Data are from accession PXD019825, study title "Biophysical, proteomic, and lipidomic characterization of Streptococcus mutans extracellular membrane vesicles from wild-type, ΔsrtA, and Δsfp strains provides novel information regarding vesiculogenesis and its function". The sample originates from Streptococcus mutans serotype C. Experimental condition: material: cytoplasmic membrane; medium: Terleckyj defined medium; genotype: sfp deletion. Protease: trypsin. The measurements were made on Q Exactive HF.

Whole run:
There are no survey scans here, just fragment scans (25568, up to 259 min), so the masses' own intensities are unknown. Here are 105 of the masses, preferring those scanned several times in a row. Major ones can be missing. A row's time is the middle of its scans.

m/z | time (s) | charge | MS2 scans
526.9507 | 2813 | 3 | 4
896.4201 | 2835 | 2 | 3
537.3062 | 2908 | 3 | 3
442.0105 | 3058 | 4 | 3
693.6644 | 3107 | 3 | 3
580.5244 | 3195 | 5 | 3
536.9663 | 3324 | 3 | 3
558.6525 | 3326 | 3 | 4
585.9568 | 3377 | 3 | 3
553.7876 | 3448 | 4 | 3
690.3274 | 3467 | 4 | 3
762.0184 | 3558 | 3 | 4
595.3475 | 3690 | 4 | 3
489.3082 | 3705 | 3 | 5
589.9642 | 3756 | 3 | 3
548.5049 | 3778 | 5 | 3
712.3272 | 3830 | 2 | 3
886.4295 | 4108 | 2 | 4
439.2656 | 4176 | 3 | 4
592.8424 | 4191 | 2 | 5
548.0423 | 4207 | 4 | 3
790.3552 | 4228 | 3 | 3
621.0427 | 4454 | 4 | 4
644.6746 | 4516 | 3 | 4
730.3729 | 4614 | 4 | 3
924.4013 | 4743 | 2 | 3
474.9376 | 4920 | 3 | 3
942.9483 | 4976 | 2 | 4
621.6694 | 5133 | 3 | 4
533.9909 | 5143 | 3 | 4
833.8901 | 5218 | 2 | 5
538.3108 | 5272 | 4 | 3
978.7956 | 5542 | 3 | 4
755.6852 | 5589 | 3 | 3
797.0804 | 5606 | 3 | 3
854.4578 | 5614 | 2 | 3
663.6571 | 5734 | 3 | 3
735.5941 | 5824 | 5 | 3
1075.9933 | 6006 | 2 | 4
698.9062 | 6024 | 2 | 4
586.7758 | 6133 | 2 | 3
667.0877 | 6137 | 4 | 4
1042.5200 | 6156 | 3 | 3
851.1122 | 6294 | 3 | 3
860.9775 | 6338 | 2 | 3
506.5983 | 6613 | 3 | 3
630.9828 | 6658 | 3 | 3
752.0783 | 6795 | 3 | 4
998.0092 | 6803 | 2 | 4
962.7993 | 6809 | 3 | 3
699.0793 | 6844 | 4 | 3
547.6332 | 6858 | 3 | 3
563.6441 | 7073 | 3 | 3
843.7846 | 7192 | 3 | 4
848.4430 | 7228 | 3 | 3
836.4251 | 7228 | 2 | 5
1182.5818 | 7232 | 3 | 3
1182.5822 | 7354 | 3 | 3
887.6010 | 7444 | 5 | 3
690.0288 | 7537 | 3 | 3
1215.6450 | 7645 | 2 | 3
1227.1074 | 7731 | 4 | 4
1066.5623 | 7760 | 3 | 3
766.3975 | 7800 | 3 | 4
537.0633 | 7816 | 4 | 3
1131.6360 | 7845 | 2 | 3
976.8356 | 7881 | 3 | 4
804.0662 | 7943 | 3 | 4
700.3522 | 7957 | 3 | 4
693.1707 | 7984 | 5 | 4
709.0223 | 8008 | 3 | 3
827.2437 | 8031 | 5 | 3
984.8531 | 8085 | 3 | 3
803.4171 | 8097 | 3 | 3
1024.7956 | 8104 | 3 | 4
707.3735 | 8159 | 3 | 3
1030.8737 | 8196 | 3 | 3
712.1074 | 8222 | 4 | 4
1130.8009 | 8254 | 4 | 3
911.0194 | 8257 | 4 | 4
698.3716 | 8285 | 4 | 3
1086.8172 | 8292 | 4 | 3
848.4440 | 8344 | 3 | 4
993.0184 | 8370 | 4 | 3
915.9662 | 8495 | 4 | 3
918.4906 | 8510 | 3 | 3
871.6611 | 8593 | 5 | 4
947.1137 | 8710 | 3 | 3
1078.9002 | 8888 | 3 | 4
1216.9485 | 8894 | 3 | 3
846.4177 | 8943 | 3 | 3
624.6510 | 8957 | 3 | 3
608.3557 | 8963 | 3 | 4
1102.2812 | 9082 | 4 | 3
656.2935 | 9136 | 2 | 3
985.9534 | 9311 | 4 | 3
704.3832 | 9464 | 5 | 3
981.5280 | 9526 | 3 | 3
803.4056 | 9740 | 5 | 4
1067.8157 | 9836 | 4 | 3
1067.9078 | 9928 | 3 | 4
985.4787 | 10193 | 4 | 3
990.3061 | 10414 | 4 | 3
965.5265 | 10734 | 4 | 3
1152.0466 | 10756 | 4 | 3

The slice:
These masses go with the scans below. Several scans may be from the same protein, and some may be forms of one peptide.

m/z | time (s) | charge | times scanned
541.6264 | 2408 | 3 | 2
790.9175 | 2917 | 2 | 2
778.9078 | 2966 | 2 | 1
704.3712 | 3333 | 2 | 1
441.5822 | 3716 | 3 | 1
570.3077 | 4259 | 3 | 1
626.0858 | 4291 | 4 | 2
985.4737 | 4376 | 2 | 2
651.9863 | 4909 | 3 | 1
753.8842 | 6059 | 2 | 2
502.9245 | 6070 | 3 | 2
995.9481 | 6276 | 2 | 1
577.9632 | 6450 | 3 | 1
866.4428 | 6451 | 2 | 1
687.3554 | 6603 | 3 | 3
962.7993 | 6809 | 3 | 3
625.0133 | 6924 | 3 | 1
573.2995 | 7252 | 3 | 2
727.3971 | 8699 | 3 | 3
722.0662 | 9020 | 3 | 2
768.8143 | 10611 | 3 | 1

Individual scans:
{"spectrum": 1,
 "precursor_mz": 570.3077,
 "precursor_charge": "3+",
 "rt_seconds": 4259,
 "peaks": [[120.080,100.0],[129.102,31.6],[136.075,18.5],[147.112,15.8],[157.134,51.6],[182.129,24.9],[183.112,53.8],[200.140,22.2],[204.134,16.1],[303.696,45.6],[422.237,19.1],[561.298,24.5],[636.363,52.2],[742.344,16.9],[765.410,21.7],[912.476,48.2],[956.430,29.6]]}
Best candidate: KAAPQGAIPEGTVIGDGK, probability 0.35
Protein: PTS system mannose-specific EIIAB component (IGS65_009095, A0AAX1K2V9), if the peptide is right
What each peak is:
129.102: y1-H2O
147.112: y1
182.129: b2-H2O
183.112: b2-NH3
200.140: b2
204.134: y2
561.298: b12^2+

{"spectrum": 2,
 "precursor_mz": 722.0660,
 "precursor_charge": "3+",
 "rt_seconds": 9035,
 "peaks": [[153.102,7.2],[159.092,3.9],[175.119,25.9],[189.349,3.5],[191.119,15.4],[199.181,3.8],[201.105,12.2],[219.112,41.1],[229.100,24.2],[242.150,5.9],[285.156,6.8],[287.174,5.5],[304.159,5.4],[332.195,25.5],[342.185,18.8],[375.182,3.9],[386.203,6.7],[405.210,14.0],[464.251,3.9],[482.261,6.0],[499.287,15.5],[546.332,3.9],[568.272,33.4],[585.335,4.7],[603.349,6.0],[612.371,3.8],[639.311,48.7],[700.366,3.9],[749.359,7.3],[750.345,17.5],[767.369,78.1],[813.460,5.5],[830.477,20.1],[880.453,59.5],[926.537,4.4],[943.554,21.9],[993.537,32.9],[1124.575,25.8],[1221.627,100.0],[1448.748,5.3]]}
Best candidate: FAIITGLNLPMLIQAYTER, probability 0.99
Protein: PTS system mannose-specific EIIAB component (IGS65_009095, A0AAX1K2V9)
What each peak is:
175.119: y1
191.119: a2
201.105: b2-H2O
219.112: b2
229.100: int PM
242.150: int IQ
285.156: int GLN
304.159: y2
332.195: b3
342.185: int LPM
375.182: y6-H2O^2+
386.203: int TGLN
405.210: y3
546.332: b5
568.272: y4
585.335: b6-H2O
603.349: b6
639.311: y5
749.359: y6-H2O
750.345: y6-NH3
767.369: y6
813.460: b8-NH3
830.477: b8
880.453: y7
926.537: b9-NH3
943.554: b9
993.537: y8
1124.575: y9
1221.627: y10
1448.748: y12

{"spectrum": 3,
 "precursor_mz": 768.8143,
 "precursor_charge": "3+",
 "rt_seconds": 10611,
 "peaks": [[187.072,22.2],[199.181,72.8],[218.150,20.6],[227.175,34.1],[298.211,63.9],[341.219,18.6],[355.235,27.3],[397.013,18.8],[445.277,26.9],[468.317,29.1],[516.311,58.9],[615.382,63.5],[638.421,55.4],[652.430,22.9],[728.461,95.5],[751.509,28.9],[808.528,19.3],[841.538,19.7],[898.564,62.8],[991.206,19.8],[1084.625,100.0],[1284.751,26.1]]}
Best candidate: ILALGIAVLGVSLGEGILVANIAK, probability 0.99
Protein: ATP synthase subunit c (atpE, P95783)
What each peak is:
187.072: int GE
199.181: a2
218.150: y2
227.175: b2
298.211: b3
341.219: int GIAV
355.235: int LALG
445.277: y4
468.317: b5
516.311: y5
615.382: y6
652.430: b7
728.461: y7
751.509: b8
841.538: y8
898.564: y9
1084.625: y11
1284.751: y13

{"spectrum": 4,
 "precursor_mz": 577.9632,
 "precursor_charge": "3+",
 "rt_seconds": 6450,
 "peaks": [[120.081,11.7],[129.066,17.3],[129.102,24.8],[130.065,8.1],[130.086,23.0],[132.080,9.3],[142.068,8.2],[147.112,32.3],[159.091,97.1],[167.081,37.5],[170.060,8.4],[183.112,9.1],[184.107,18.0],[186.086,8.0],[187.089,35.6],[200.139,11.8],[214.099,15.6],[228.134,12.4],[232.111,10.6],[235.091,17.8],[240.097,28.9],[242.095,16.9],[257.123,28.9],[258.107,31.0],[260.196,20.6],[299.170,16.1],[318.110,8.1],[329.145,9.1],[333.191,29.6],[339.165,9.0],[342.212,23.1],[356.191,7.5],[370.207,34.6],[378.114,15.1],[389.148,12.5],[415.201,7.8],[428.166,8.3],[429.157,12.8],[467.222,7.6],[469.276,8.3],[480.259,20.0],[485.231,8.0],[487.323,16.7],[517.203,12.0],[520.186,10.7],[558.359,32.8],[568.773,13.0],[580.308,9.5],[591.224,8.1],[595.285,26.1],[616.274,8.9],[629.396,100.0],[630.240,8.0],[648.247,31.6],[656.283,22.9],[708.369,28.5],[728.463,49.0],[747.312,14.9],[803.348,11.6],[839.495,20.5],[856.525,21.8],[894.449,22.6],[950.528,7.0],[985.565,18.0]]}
Best candidate: MMDAAAGVEQVAANIIK, probability 0.99
Protein: PTS system mannose-specific EIIAB component (IGS65_009095, A0AAX1K2V9)
What each peak is:
129.102: y1-H2O
130.086: y1-NH3
147.112: y1
228.134: int AGV
235.091: a2
257.123: int AAN
258.107: int DAA
260.196: y2
299.170: int QVA
318.110: int MDA
329.145: int DAAA
356.191: int VAAN
370.207: int QVAA
378.114: b3
389.148: int MDAA
487.323: y4
520.186: b5
558.359: y5
591.224: b6
629.396: y6
630.240: b7-H2O
648.247: b7
728.463: y7
747.312: b8
839.495: y8-NH3
856.525: y8
985.565: y9

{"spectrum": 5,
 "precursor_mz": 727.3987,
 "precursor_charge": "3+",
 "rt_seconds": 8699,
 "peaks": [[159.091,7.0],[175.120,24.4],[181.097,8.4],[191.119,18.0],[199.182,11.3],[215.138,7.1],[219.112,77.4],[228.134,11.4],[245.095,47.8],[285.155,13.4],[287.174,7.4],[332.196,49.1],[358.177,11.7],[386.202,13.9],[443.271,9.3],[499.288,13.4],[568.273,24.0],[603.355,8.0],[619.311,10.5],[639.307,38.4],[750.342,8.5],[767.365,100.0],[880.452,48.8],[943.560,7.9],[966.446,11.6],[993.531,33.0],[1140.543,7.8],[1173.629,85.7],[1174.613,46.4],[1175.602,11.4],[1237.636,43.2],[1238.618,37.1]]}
Relative to scan 2, this peptide measures about 16.00 Da heavier. Shared peaks include scan 2's b6, b9, y1, y4, y5, y6, y7 and y8. Shifted by that mass: that scan's y10 to 1237.636.
Best candidate: FAIITGLNLPM[Oxidation]LIQAYTER, probability 0.99
Protein: PTS system mannose-specific EIIAB component (IGS65_009095, A0AAX1K2V9)
What each peak is:
175.120: y1
191.119: a2
215.138: int IT
219.112: b2
228.134: int LN
245.095: int PM[Oxidation]
285.155: int GLN
332.196: b3
358.177: int LPM[Oxidation]
386.202: int TGLN
568.273: y4
603.355: b6
619.311: y10^2+
639.307: y5
750.342: y6-NH3
767.365: y6
880.452: y7
943.560: b9
993.531: y8
1173.629: y10-CH4SO
1237.636: y10

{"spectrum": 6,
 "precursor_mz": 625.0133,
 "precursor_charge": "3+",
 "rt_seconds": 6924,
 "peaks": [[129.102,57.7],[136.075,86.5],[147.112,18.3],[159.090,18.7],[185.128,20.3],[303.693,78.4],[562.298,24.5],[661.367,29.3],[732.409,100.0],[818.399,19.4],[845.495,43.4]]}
Best candidate: VGYAIANEPLIAVMNAVK, probability 0.90
Protein: Histidinol-phosphate aminotransferase (hisC, Q8DTQ4)
What each peak is:
129.102: a2
136.075: imm Y
147.112: y1
185.128: int AI
562.298: y5
661.367: y6
732.409: y7
818.399: b8
845.495: y8

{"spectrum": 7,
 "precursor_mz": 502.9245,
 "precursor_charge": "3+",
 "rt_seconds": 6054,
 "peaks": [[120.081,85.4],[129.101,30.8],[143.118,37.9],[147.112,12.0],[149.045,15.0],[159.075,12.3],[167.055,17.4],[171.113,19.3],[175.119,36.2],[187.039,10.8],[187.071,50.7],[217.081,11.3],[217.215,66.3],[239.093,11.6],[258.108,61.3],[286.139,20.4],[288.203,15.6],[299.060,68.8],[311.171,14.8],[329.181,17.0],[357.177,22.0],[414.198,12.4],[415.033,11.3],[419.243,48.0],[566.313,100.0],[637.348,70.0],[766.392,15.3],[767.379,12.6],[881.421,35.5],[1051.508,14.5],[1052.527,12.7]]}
Best candidate: ADAVVGLDEAFMLR, probability 0.99
Protein: phosphoenolpyruvate carboxykinase (ATP) (IGS65_001645, A0AAX1K3W5)
What each peak is:
120.081: imm F
143.118: int AV-CO
159.075: a2
171.113: int AV
175.119: y1
187.071: b2
258.108: b3
286.139: int DAV
288.203: y2
329.181: a4
357.177: b4
419.243: y3
566.313: y4
637.348: y5
766.392: y6
881.421: y7

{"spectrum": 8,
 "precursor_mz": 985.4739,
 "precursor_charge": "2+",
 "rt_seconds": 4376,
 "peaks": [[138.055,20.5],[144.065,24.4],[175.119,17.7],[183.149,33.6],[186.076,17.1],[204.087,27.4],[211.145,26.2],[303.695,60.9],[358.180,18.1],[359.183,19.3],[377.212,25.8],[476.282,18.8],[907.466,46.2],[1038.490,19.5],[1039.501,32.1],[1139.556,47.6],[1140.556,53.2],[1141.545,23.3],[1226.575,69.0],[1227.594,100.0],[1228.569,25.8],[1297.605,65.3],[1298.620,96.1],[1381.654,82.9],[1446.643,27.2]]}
Best candidate: VTDPIM[Oxidation]ASTMGC[Carbamidomethyl]TLVTTR, probability 0.90
Protein: phosphoenolpyruvate carboxykinase (ATP) (IGS65_001645, A0AAX1K3W5)
What each peak is:
175.119: y1
358.180: int PIM[Oxidation]
377.212: y3
476.282: y4
907.466: y8
1038.490: y9
1139.556: y10
1140.556: y10 isotope
1226.575: y11
1297.605: y12
1298.620: y12 isotope

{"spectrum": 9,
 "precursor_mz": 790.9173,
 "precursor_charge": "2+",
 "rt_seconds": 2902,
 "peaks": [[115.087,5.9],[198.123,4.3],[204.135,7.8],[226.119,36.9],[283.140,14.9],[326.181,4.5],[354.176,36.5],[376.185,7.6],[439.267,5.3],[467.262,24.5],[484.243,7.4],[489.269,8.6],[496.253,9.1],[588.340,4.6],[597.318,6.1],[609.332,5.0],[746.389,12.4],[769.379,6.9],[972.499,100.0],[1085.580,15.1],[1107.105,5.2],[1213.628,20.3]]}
Best candidate: AAPQGAIPEGTVIGDGK, probability 0.90
Protein: PTS system mannose-specific EIIAB component (IGS65_009095, A0AAX1K2V9)
What each peak is:
115.087: a2
198.123: int PQ-CO
204.135: y2
226.119: int PQ
283.140: int PQG
354.176: int APQG
376.185: y4
467.262: int PQGAI
484.243: int PEGTV
489.269: y5
496.253: b6
588.340: y6
609.332: b7
746.389: y16-H2O^2+
972.499: y10
1085.580: y11
1213.628: y13

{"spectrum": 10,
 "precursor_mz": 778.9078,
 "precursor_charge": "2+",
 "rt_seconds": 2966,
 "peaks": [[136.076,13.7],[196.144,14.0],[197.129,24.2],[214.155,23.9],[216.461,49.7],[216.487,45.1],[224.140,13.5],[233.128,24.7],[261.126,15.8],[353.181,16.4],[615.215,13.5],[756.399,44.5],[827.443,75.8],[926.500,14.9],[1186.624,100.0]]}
Best candidate: QIEPYVAGVQPAER, probability 0.90
Protein: Histidinol-phosphate aminotransferase (hisC, Q8DTQ4)
What each peak is:
136.076: imm Y
214.155: a2
224.140: b2-H2O
233.128: int PY-CO
261.126: int PY
353.181: b3-H2O
756.399: y7
827.443: y8
926.500: y9
1186.624: y11

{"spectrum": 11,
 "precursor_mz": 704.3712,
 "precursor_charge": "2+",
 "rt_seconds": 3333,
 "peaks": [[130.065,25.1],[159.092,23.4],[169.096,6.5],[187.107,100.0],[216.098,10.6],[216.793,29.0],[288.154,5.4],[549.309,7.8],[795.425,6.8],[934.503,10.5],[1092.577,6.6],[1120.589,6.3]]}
Best candidate: LLHGQVATNWTPA, probability 0.90
Protein: PTS system mannose-specific EIIAB component (IGS65_009095, A0AAX1K2V9)
What each peak is:
159.092: imm W
169.096: y2-H2O
187.107: y2
216.098: int TN
288.154: y3
549.309: b5
934.503: b9
1120.589: b10

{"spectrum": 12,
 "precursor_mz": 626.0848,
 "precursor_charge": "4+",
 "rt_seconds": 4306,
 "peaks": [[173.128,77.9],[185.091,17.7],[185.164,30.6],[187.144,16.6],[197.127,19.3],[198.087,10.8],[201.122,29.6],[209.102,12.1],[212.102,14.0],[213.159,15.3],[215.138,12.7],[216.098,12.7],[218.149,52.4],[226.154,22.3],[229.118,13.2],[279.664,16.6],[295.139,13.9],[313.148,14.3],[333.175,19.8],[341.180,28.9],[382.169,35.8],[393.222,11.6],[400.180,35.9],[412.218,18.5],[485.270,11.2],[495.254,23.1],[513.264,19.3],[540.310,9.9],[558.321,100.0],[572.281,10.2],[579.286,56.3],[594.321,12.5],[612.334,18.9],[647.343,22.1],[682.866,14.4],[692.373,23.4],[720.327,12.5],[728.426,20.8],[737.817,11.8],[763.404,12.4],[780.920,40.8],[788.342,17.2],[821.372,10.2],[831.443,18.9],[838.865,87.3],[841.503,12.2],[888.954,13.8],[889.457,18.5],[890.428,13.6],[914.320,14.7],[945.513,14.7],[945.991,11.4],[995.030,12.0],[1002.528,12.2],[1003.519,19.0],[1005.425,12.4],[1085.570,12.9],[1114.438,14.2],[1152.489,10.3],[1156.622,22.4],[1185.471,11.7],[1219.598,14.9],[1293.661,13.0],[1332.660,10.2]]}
Best candidate: SPNTIVLDTPVAHAEDLGLPKDAK, probability 0.99
Protein: phosphoenolpyruvate carboxykinase (ATP) (IGS65_001645, A0AAX1K3W5)
What each peak is:
185.091: b2
185.164: int IV-CO
187.144: int TI-CO
197.127: int PV
198.087: int NT-H2O
201.122: y2-NH3
209.102: int AH
212.102: int PN
213.159: int IV
215.138: int TI
216.098: int NT
218.149: y2
226.154: int PK
229.118: int LD
279.664: y5^2+
295.139: int PNT-H2O
313.148: int PNT
333.175: y3
341.180: int PKD
382.169: b4-H2O
400.180: b4
412.218: int PKDA
485.270: a5
495.254: b5-H2O
513.264: b5
540.310: y5-H2O
558.321: y5
594.321: b6-H2O
612.334: b6
647.343: y12^2+
682.866: y13^2+
728.426: y7
780.920: y15^2+
831.443: y16^2+
841.503: y8
888.954: y17^2+
889.457: y17^2+ isotope
995.030: y19^2+
1085.570: y10
1156.622: y11
1293.661: y12

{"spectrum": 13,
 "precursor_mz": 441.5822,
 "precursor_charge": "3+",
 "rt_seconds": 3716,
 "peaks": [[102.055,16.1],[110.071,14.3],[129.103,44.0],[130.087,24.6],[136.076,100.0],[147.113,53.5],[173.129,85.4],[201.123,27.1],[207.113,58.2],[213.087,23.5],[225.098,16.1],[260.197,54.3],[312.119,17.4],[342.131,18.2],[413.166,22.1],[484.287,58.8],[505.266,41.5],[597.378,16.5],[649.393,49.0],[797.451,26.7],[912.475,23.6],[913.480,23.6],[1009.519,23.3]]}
Best candidate: LSLPDEAISHLK, probability 0.99
Protein: phosphoenolpyruvate carboxykinase (ATP) (IGS65_001645, A0AAX1K3W5)
What each peak is:
102.055: imm E
110.071: imm H
129.103: y1-H2O
130.087: y1-NH3
147.113: y1
173.129: a2
201.123: b2
213.087: int PD
225.098: int SH
260.197: y2
342.131: int PDE
413.166: int PDEA
484.287: y4
505.266: y9^2+
597.378: y5
797.451: y7
912.475: y8
913.480: y8 isotope
1009.519: y9

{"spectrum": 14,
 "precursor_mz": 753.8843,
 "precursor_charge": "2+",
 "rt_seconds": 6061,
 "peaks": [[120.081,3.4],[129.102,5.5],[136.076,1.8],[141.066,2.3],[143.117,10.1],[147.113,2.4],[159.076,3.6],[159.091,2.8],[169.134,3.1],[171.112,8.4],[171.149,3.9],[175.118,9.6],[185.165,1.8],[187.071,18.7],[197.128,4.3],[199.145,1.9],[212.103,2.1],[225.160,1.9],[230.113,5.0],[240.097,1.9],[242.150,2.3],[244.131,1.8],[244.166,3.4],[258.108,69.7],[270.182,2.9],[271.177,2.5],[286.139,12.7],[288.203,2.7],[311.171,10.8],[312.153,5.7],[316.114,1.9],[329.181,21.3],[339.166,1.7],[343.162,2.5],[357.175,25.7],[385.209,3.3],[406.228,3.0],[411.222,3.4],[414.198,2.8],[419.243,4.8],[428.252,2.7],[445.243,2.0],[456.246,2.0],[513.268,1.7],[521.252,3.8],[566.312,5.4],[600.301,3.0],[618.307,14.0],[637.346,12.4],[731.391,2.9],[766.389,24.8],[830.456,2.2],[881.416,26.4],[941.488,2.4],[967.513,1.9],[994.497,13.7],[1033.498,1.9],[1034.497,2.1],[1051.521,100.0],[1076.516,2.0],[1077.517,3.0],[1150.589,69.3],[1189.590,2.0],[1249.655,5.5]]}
The same neutral mass as scan 7, at another charge and at about the same time. Recurring here: that scan's b4, y1, y2, y3, y4, y5, y6 and y7.
Best candidate: ADAVVGLDEAFMLR, probability 0.99
Protein: phosphoenolpyruvate carboxykinase (ATP) (IGS65_001645, A0AAX1K3W5)
What each peak is:
120.081: imm F
143.117: int AV-CO
159.076: a2
171.112: int AV
171.149: int VV-CO
175.118: y1
187.071: b2
199.145: int VV
230.113: a3
240.097: b3-H2O
258.108: b3
270.182: int AVV
271.177: y2-NH3
286.139: int DAV
288.203: y2
316.114: int DEA
329.181: a4
339.166: b4-H2O
357.175: b4
385.209: int DAVV
419.243: y3
428.252: a5
456.246: b5
513.268: b6
566.312: y4
637.346: y5
766.389: y6
881.416: y7
994.497: y8
1034.497: y9-NH3
1051.521: y9
1150.589: y10
1249.655: y11

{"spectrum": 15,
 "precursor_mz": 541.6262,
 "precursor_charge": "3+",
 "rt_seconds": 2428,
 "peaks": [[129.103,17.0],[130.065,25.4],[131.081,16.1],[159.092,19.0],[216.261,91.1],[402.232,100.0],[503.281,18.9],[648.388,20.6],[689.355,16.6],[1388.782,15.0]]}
Best candidate: LLHGQVATNWTPASK, probability 0.90
Protein: PTS system mannose-specific EIIAB component (IGS65_009095, A0AAX1K2V9)
What each peak is:
129.103: y1-H2O
159.092: imm W
402.232: y4
503.281: y5
648.388: b6
689.355: y6

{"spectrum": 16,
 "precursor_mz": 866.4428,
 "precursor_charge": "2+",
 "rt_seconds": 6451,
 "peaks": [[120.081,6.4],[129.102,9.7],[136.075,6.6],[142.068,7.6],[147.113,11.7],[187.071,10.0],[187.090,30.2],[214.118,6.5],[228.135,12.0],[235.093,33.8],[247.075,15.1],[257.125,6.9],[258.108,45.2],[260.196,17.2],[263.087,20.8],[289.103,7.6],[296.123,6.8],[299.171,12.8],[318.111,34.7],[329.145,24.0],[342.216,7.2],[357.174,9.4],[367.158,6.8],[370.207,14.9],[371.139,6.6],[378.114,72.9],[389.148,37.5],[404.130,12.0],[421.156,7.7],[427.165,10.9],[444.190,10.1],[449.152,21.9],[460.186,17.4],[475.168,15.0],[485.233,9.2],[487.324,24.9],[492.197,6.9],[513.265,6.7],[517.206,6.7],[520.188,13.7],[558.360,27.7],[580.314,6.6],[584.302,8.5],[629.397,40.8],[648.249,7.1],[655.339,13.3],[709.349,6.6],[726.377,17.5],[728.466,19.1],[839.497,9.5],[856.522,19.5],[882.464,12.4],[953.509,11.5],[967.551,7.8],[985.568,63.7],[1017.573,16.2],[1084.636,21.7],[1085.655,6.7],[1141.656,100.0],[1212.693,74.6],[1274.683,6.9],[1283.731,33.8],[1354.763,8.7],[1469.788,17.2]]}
Same neutral mass as scan 4, at another charge and at about the same time. Recurring here: scan 4's y1, y2, y4, y5, y6, y7, y8 and y9.
Best candidate: MMDAAAGVEQVAANIIK, probability 0.99
Protein: PTS system mannose-specific EIIAB component (IGS65_009095, A0AAX1K2V9)
What each peak is:
129.102: y1-H2O
147.113: y1
187.071: int DA
214.118: int AAA
228.135: int QV
235.093: a2
247.075: int MD
257.125: int AAN
258.108: int EQ
260.196: y2
263.087: b2
299.171: int QVA
318.111: int MDA
329.145: int DAAA
357.174: int VEQ
370.207: int QVAA
378.114: b3
389.148: int MDAA
421.156: a4
449.152: b4
487.324: y4
492.197: a5
520.188: b5
558.360: y5
629.397: y6
648.249: b7
728.466: y7
839.497: y8-NH3
856.522: y8
967.551: y9-H2O
985.568: y9
1084.636: y10
1141.656: y11
1212.693: y12
1283.731: y13
1354.763: y14
1469.788: y15

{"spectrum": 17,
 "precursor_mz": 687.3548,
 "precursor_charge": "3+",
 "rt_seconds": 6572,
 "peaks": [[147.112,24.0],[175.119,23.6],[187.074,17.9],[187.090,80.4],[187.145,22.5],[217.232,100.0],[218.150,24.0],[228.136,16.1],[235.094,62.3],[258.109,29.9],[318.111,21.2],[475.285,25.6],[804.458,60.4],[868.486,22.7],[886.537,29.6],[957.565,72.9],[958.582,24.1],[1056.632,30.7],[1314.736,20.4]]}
Compared with scan 16, this peptide measures about 328.17 Da heavier. Recurring here: scan 16's y1. Shifted by that mass: scan 16's y5 to 886.537 (y8 here), y6 to 957.565 (y9 here), y7 to 1056.632 (y10 here).
Best candidate: MMDAAAGVEQVAANIIKEAK, probability 0.90
Protein: PTS system mannose-specific EIIAB component (IGS65_009095, A0AAX1K2V9)
What each peak is:
147.112: y1
218.150: y2
228.136: int AGV
235.094: a2
258.109: int DAA
318.111: int MDA
475.285: y4
886.537: y8
957.565: y9
1056.632: y10

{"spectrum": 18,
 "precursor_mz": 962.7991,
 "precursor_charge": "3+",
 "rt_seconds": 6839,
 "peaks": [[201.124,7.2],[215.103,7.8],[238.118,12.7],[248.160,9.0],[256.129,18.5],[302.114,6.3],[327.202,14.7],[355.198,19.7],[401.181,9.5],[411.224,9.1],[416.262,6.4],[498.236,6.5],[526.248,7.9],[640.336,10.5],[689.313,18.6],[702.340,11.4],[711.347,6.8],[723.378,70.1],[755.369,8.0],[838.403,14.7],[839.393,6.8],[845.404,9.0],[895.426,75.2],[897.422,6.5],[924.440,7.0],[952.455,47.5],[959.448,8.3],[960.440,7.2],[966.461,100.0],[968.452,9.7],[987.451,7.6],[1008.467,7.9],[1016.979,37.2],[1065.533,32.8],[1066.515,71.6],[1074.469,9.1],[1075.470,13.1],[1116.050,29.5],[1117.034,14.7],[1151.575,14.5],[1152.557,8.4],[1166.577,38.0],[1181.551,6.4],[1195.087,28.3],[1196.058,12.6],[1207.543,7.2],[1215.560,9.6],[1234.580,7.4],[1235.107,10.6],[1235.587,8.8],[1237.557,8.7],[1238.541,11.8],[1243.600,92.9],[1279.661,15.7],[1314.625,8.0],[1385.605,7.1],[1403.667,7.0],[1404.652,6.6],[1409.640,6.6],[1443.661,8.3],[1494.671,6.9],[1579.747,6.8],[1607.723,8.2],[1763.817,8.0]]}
Best candidate: DYLRISM[Oxidation]GTQEEMEEVVKAIEEIR with an M+2 precursor, probability 0.20 or GQVGGEINVEMDAAPGVDLSRILNEM[Oxidation]R, probability 0.05
The evidence is split between these peptides.
Protein: Histidinol-phosphate aminotransferase (hisC, Q8DTQ4), if the peptide is right
What each peak is (first sequence):
723.378: y12^2+
895.426: b7
952.455: b8
1181.551: b10
1234.580: b21^2+

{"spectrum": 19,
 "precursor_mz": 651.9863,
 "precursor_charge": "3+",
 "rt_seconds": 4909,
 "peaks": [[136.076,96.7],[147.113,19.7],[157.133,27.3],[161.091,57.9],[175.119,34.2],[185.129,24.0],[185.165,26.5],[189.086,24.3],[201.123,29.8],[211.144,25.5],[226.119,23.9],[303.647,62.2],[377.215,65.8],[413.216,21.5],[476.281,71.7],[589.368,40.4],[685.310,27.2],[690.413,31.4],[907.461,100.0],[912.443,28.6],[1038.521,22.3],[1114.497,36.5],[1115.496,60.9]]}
Compared with scan 8, the neutral mass is about 16.00 Da lighter. Shared peaks include that scan's y1, y3, y4 and y8.
Best candidate: VTDPIMASTMGC[Carbamidomethyl]TLVTTR, probability 0.90
Protein: phosphoenolpyruvate carboxykinase (ATP) (IGS65_001645, A0AAX1K3W5)
What each peak is:
161.091: int ST-CO
175.119: y1
189.086: int ST
201.123: b2
211.144: int PI
377.215: y3
476.281: y4
589.368: y5
690.413: y6
907.461: y8
1038.521: y9

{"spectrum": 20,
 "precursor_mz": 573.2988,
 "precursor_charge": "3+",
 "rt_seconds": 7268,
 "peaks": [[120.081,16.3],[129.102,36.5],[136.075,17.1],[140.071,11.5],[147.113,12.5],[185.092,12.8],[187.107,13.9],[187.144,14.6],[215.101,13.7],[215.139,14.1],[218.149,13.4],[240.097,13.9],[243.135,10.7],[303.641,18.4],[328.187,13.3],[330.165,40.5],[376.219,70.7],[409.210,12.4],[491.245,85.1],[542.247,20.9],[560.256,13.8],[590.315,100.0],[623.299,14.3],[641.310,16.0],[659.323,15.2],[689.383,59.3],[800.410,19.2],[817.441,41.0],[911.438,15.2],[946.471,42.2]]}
Best candidate: ETTLDVIEQVVDGTAK, probability 0.99
Protein: phosphoenolpyruvate carboxykinase (ATP) (IGS65_001645, A0AAX1K3W5)
What each peak is:
129.102: y1-H2O
147.113: y1
187.107: int DV-CO
187.144: int TL-CO
215.101: int DV
215.139: int TL
218.149: y2
243.135: int IE
328.187: int LDV
330.165: int TLD
376.219: y4
491.245: y5
542.247: b5-H2O
560.256: b5
590.315: y6
641.310: b6-H2O
659.323: b6
689.383: y7
800.410: y8-NH3
817.441: y8

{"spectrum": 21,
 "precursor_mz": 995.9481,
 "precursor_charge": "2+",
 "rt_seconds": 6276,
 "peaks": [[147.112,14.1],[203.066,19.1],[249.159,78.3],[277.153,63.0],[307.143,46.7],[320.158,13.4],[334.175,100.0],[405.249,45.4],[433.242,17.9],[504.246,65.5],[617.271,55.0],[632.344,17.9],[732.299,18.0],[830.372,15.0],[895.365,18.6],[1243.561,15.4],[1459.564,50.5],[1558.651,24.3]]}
Best candidate: IYGVVGSGDTFYDYFC[Carbamidomethyl]K, probability 0.99
Protein: Flavodoxin (IGS65_001860, A0AAX1K3W4)
What each peak is:
147.112: y1
249.159: a2
277.153: b2
307.143: y2
320.158: int YGV
334.175: b3
405.249: a4
433.242: b4
617.271: y4
732.299: y5
895.365: y6
1459.564: y12
1558.651: y13

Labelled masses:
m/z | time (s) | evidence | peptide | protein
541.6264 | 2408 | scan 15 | LLHGQVATNWTPASK | PTS system mannose-specific EIIAB component (A0AAX1K2V9)
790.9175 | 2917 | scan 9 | AAPQGAIPEGTVIGDGK | PTS system mannose-specific EIIAB component (A0AAX1K2V9)
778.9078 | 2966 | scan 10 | QIEPYVAGVQPAER | hisC
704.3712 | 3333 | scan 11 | LLHGQVATNWTPA | PTS system mannose-specific EIIAB component (A0AAX1K2V9)
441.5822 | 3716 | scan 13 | LSLPDEAISHLK | phosphoenolpyruvate carboxykinase (ATP) (A0AAX1K3W5)
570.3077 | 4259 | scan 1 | KAAPQGAIPEGTVIGDGK (only a guess) | PTS system mannose-specific EIIAB component (A0AAX1K2V9), if the peptide is right
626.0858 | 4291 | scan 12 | SPNTIVLDTPVAHAEDLGLPKDAK | phosphoenolpyruvate carboxykinase (ATP) (A0AAX1K3W5)
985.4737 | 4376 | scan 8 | VTDPIM[Oxidation]ASTMGC[Carbamidomethyl]TLVTTR | phosphoenolpyruvate carboxykinase (ATP) (A0AAX1K3W5)
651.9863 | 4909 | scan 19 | VTDPIMASTMGC[Carbamidomethyl]TLVTTR | phosphoenolpyruvate carboxykinase (ATP) (A0AAX1K3W5)
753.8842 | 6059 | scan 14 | ADAVVGLDEAFMLR | phosphoenolpyruvate carboxykinase (ATP) (A0AAX1K3W5)
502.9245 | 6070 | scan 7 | ADAVVGLDEAFMLR | phosphoenolpyruvate carboxykinase (ATP) (A0AAX1K3W5)
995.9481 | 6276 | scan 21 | IYGVVGSGDTFYDYFC[Carbamidomethyl]K | Flavodoxin (A0AAX1K3W4)
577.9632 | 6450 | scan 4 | MMDAAAGVEQVAANIIK | PTS system mannose-specific EIIAB component (A0AAX1K2V9)
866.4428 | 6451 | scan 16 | MMDAAAGVEQVAANIIK | PTS system mannose-specific EIIAB component (A0AAX1K2V9)
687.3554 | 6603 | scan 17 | MMDAAAGVEQVAANIIKEAK | PTS system mannose-specific EIIAB component (A0AAX1K2V9)
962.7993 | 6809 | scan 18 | DYLRISM[Oxidation]GTQEEMEEVVKAIEEIR with an M+2 precursor (only a guess) | hisC, if the peptide is right
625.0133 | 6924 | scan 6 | VGYAIANEPLIAVMNAVK | hisC
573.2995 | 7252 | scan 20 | ETTLDVIEQVVDGTAK | phosphoenolpyruvate carboxykinase (ATP) (A0AAX1K3W5)
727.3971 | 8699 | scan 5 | FAIITGLNLPM[Oxidation]LIQAYTER | PTS system mannose-specific EIIAB component (A0AAX1K2V9)
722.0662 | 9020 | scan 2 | FAIITGLNLPMLIQAYTER | PTS system mannose-specific EIIAB component (A0AAX1K2V9)
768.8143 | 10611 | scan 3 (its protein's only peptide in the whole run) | ILALGIAVLGVSLGEGILVANIAK | atpE (rests on one peptide)

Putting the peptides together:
- Scans 2, 4, 5, 9, 11, 15, 16 and 17: 6 peptides of PTS system mannose-specific EIIAB component (IGS65_009095, A0AAX1K2V9). These scans cover residues 89-127, 151-167 and 179-193 of its 330 residues. Scan 1 may belong here too.
- Scans 6 and 10: 2 peptides of Histidinol-phosphate aminotransferase (hisC, Q8DTQ4). These scans cover residues 7-20 and 215-232 of its 349 residues. Scan 18 may belong here too.
- Scans 7, 8, 12, 13, 14, 19 and 20: 5 peptides of phosphoenolpyruvate carboxykinase (ATP) (IGS65_001645, A0AAX1K3W5). These scans cover residues 51-74, 123-136, 384-401, 461-476 and 528-539 of its 546 residues.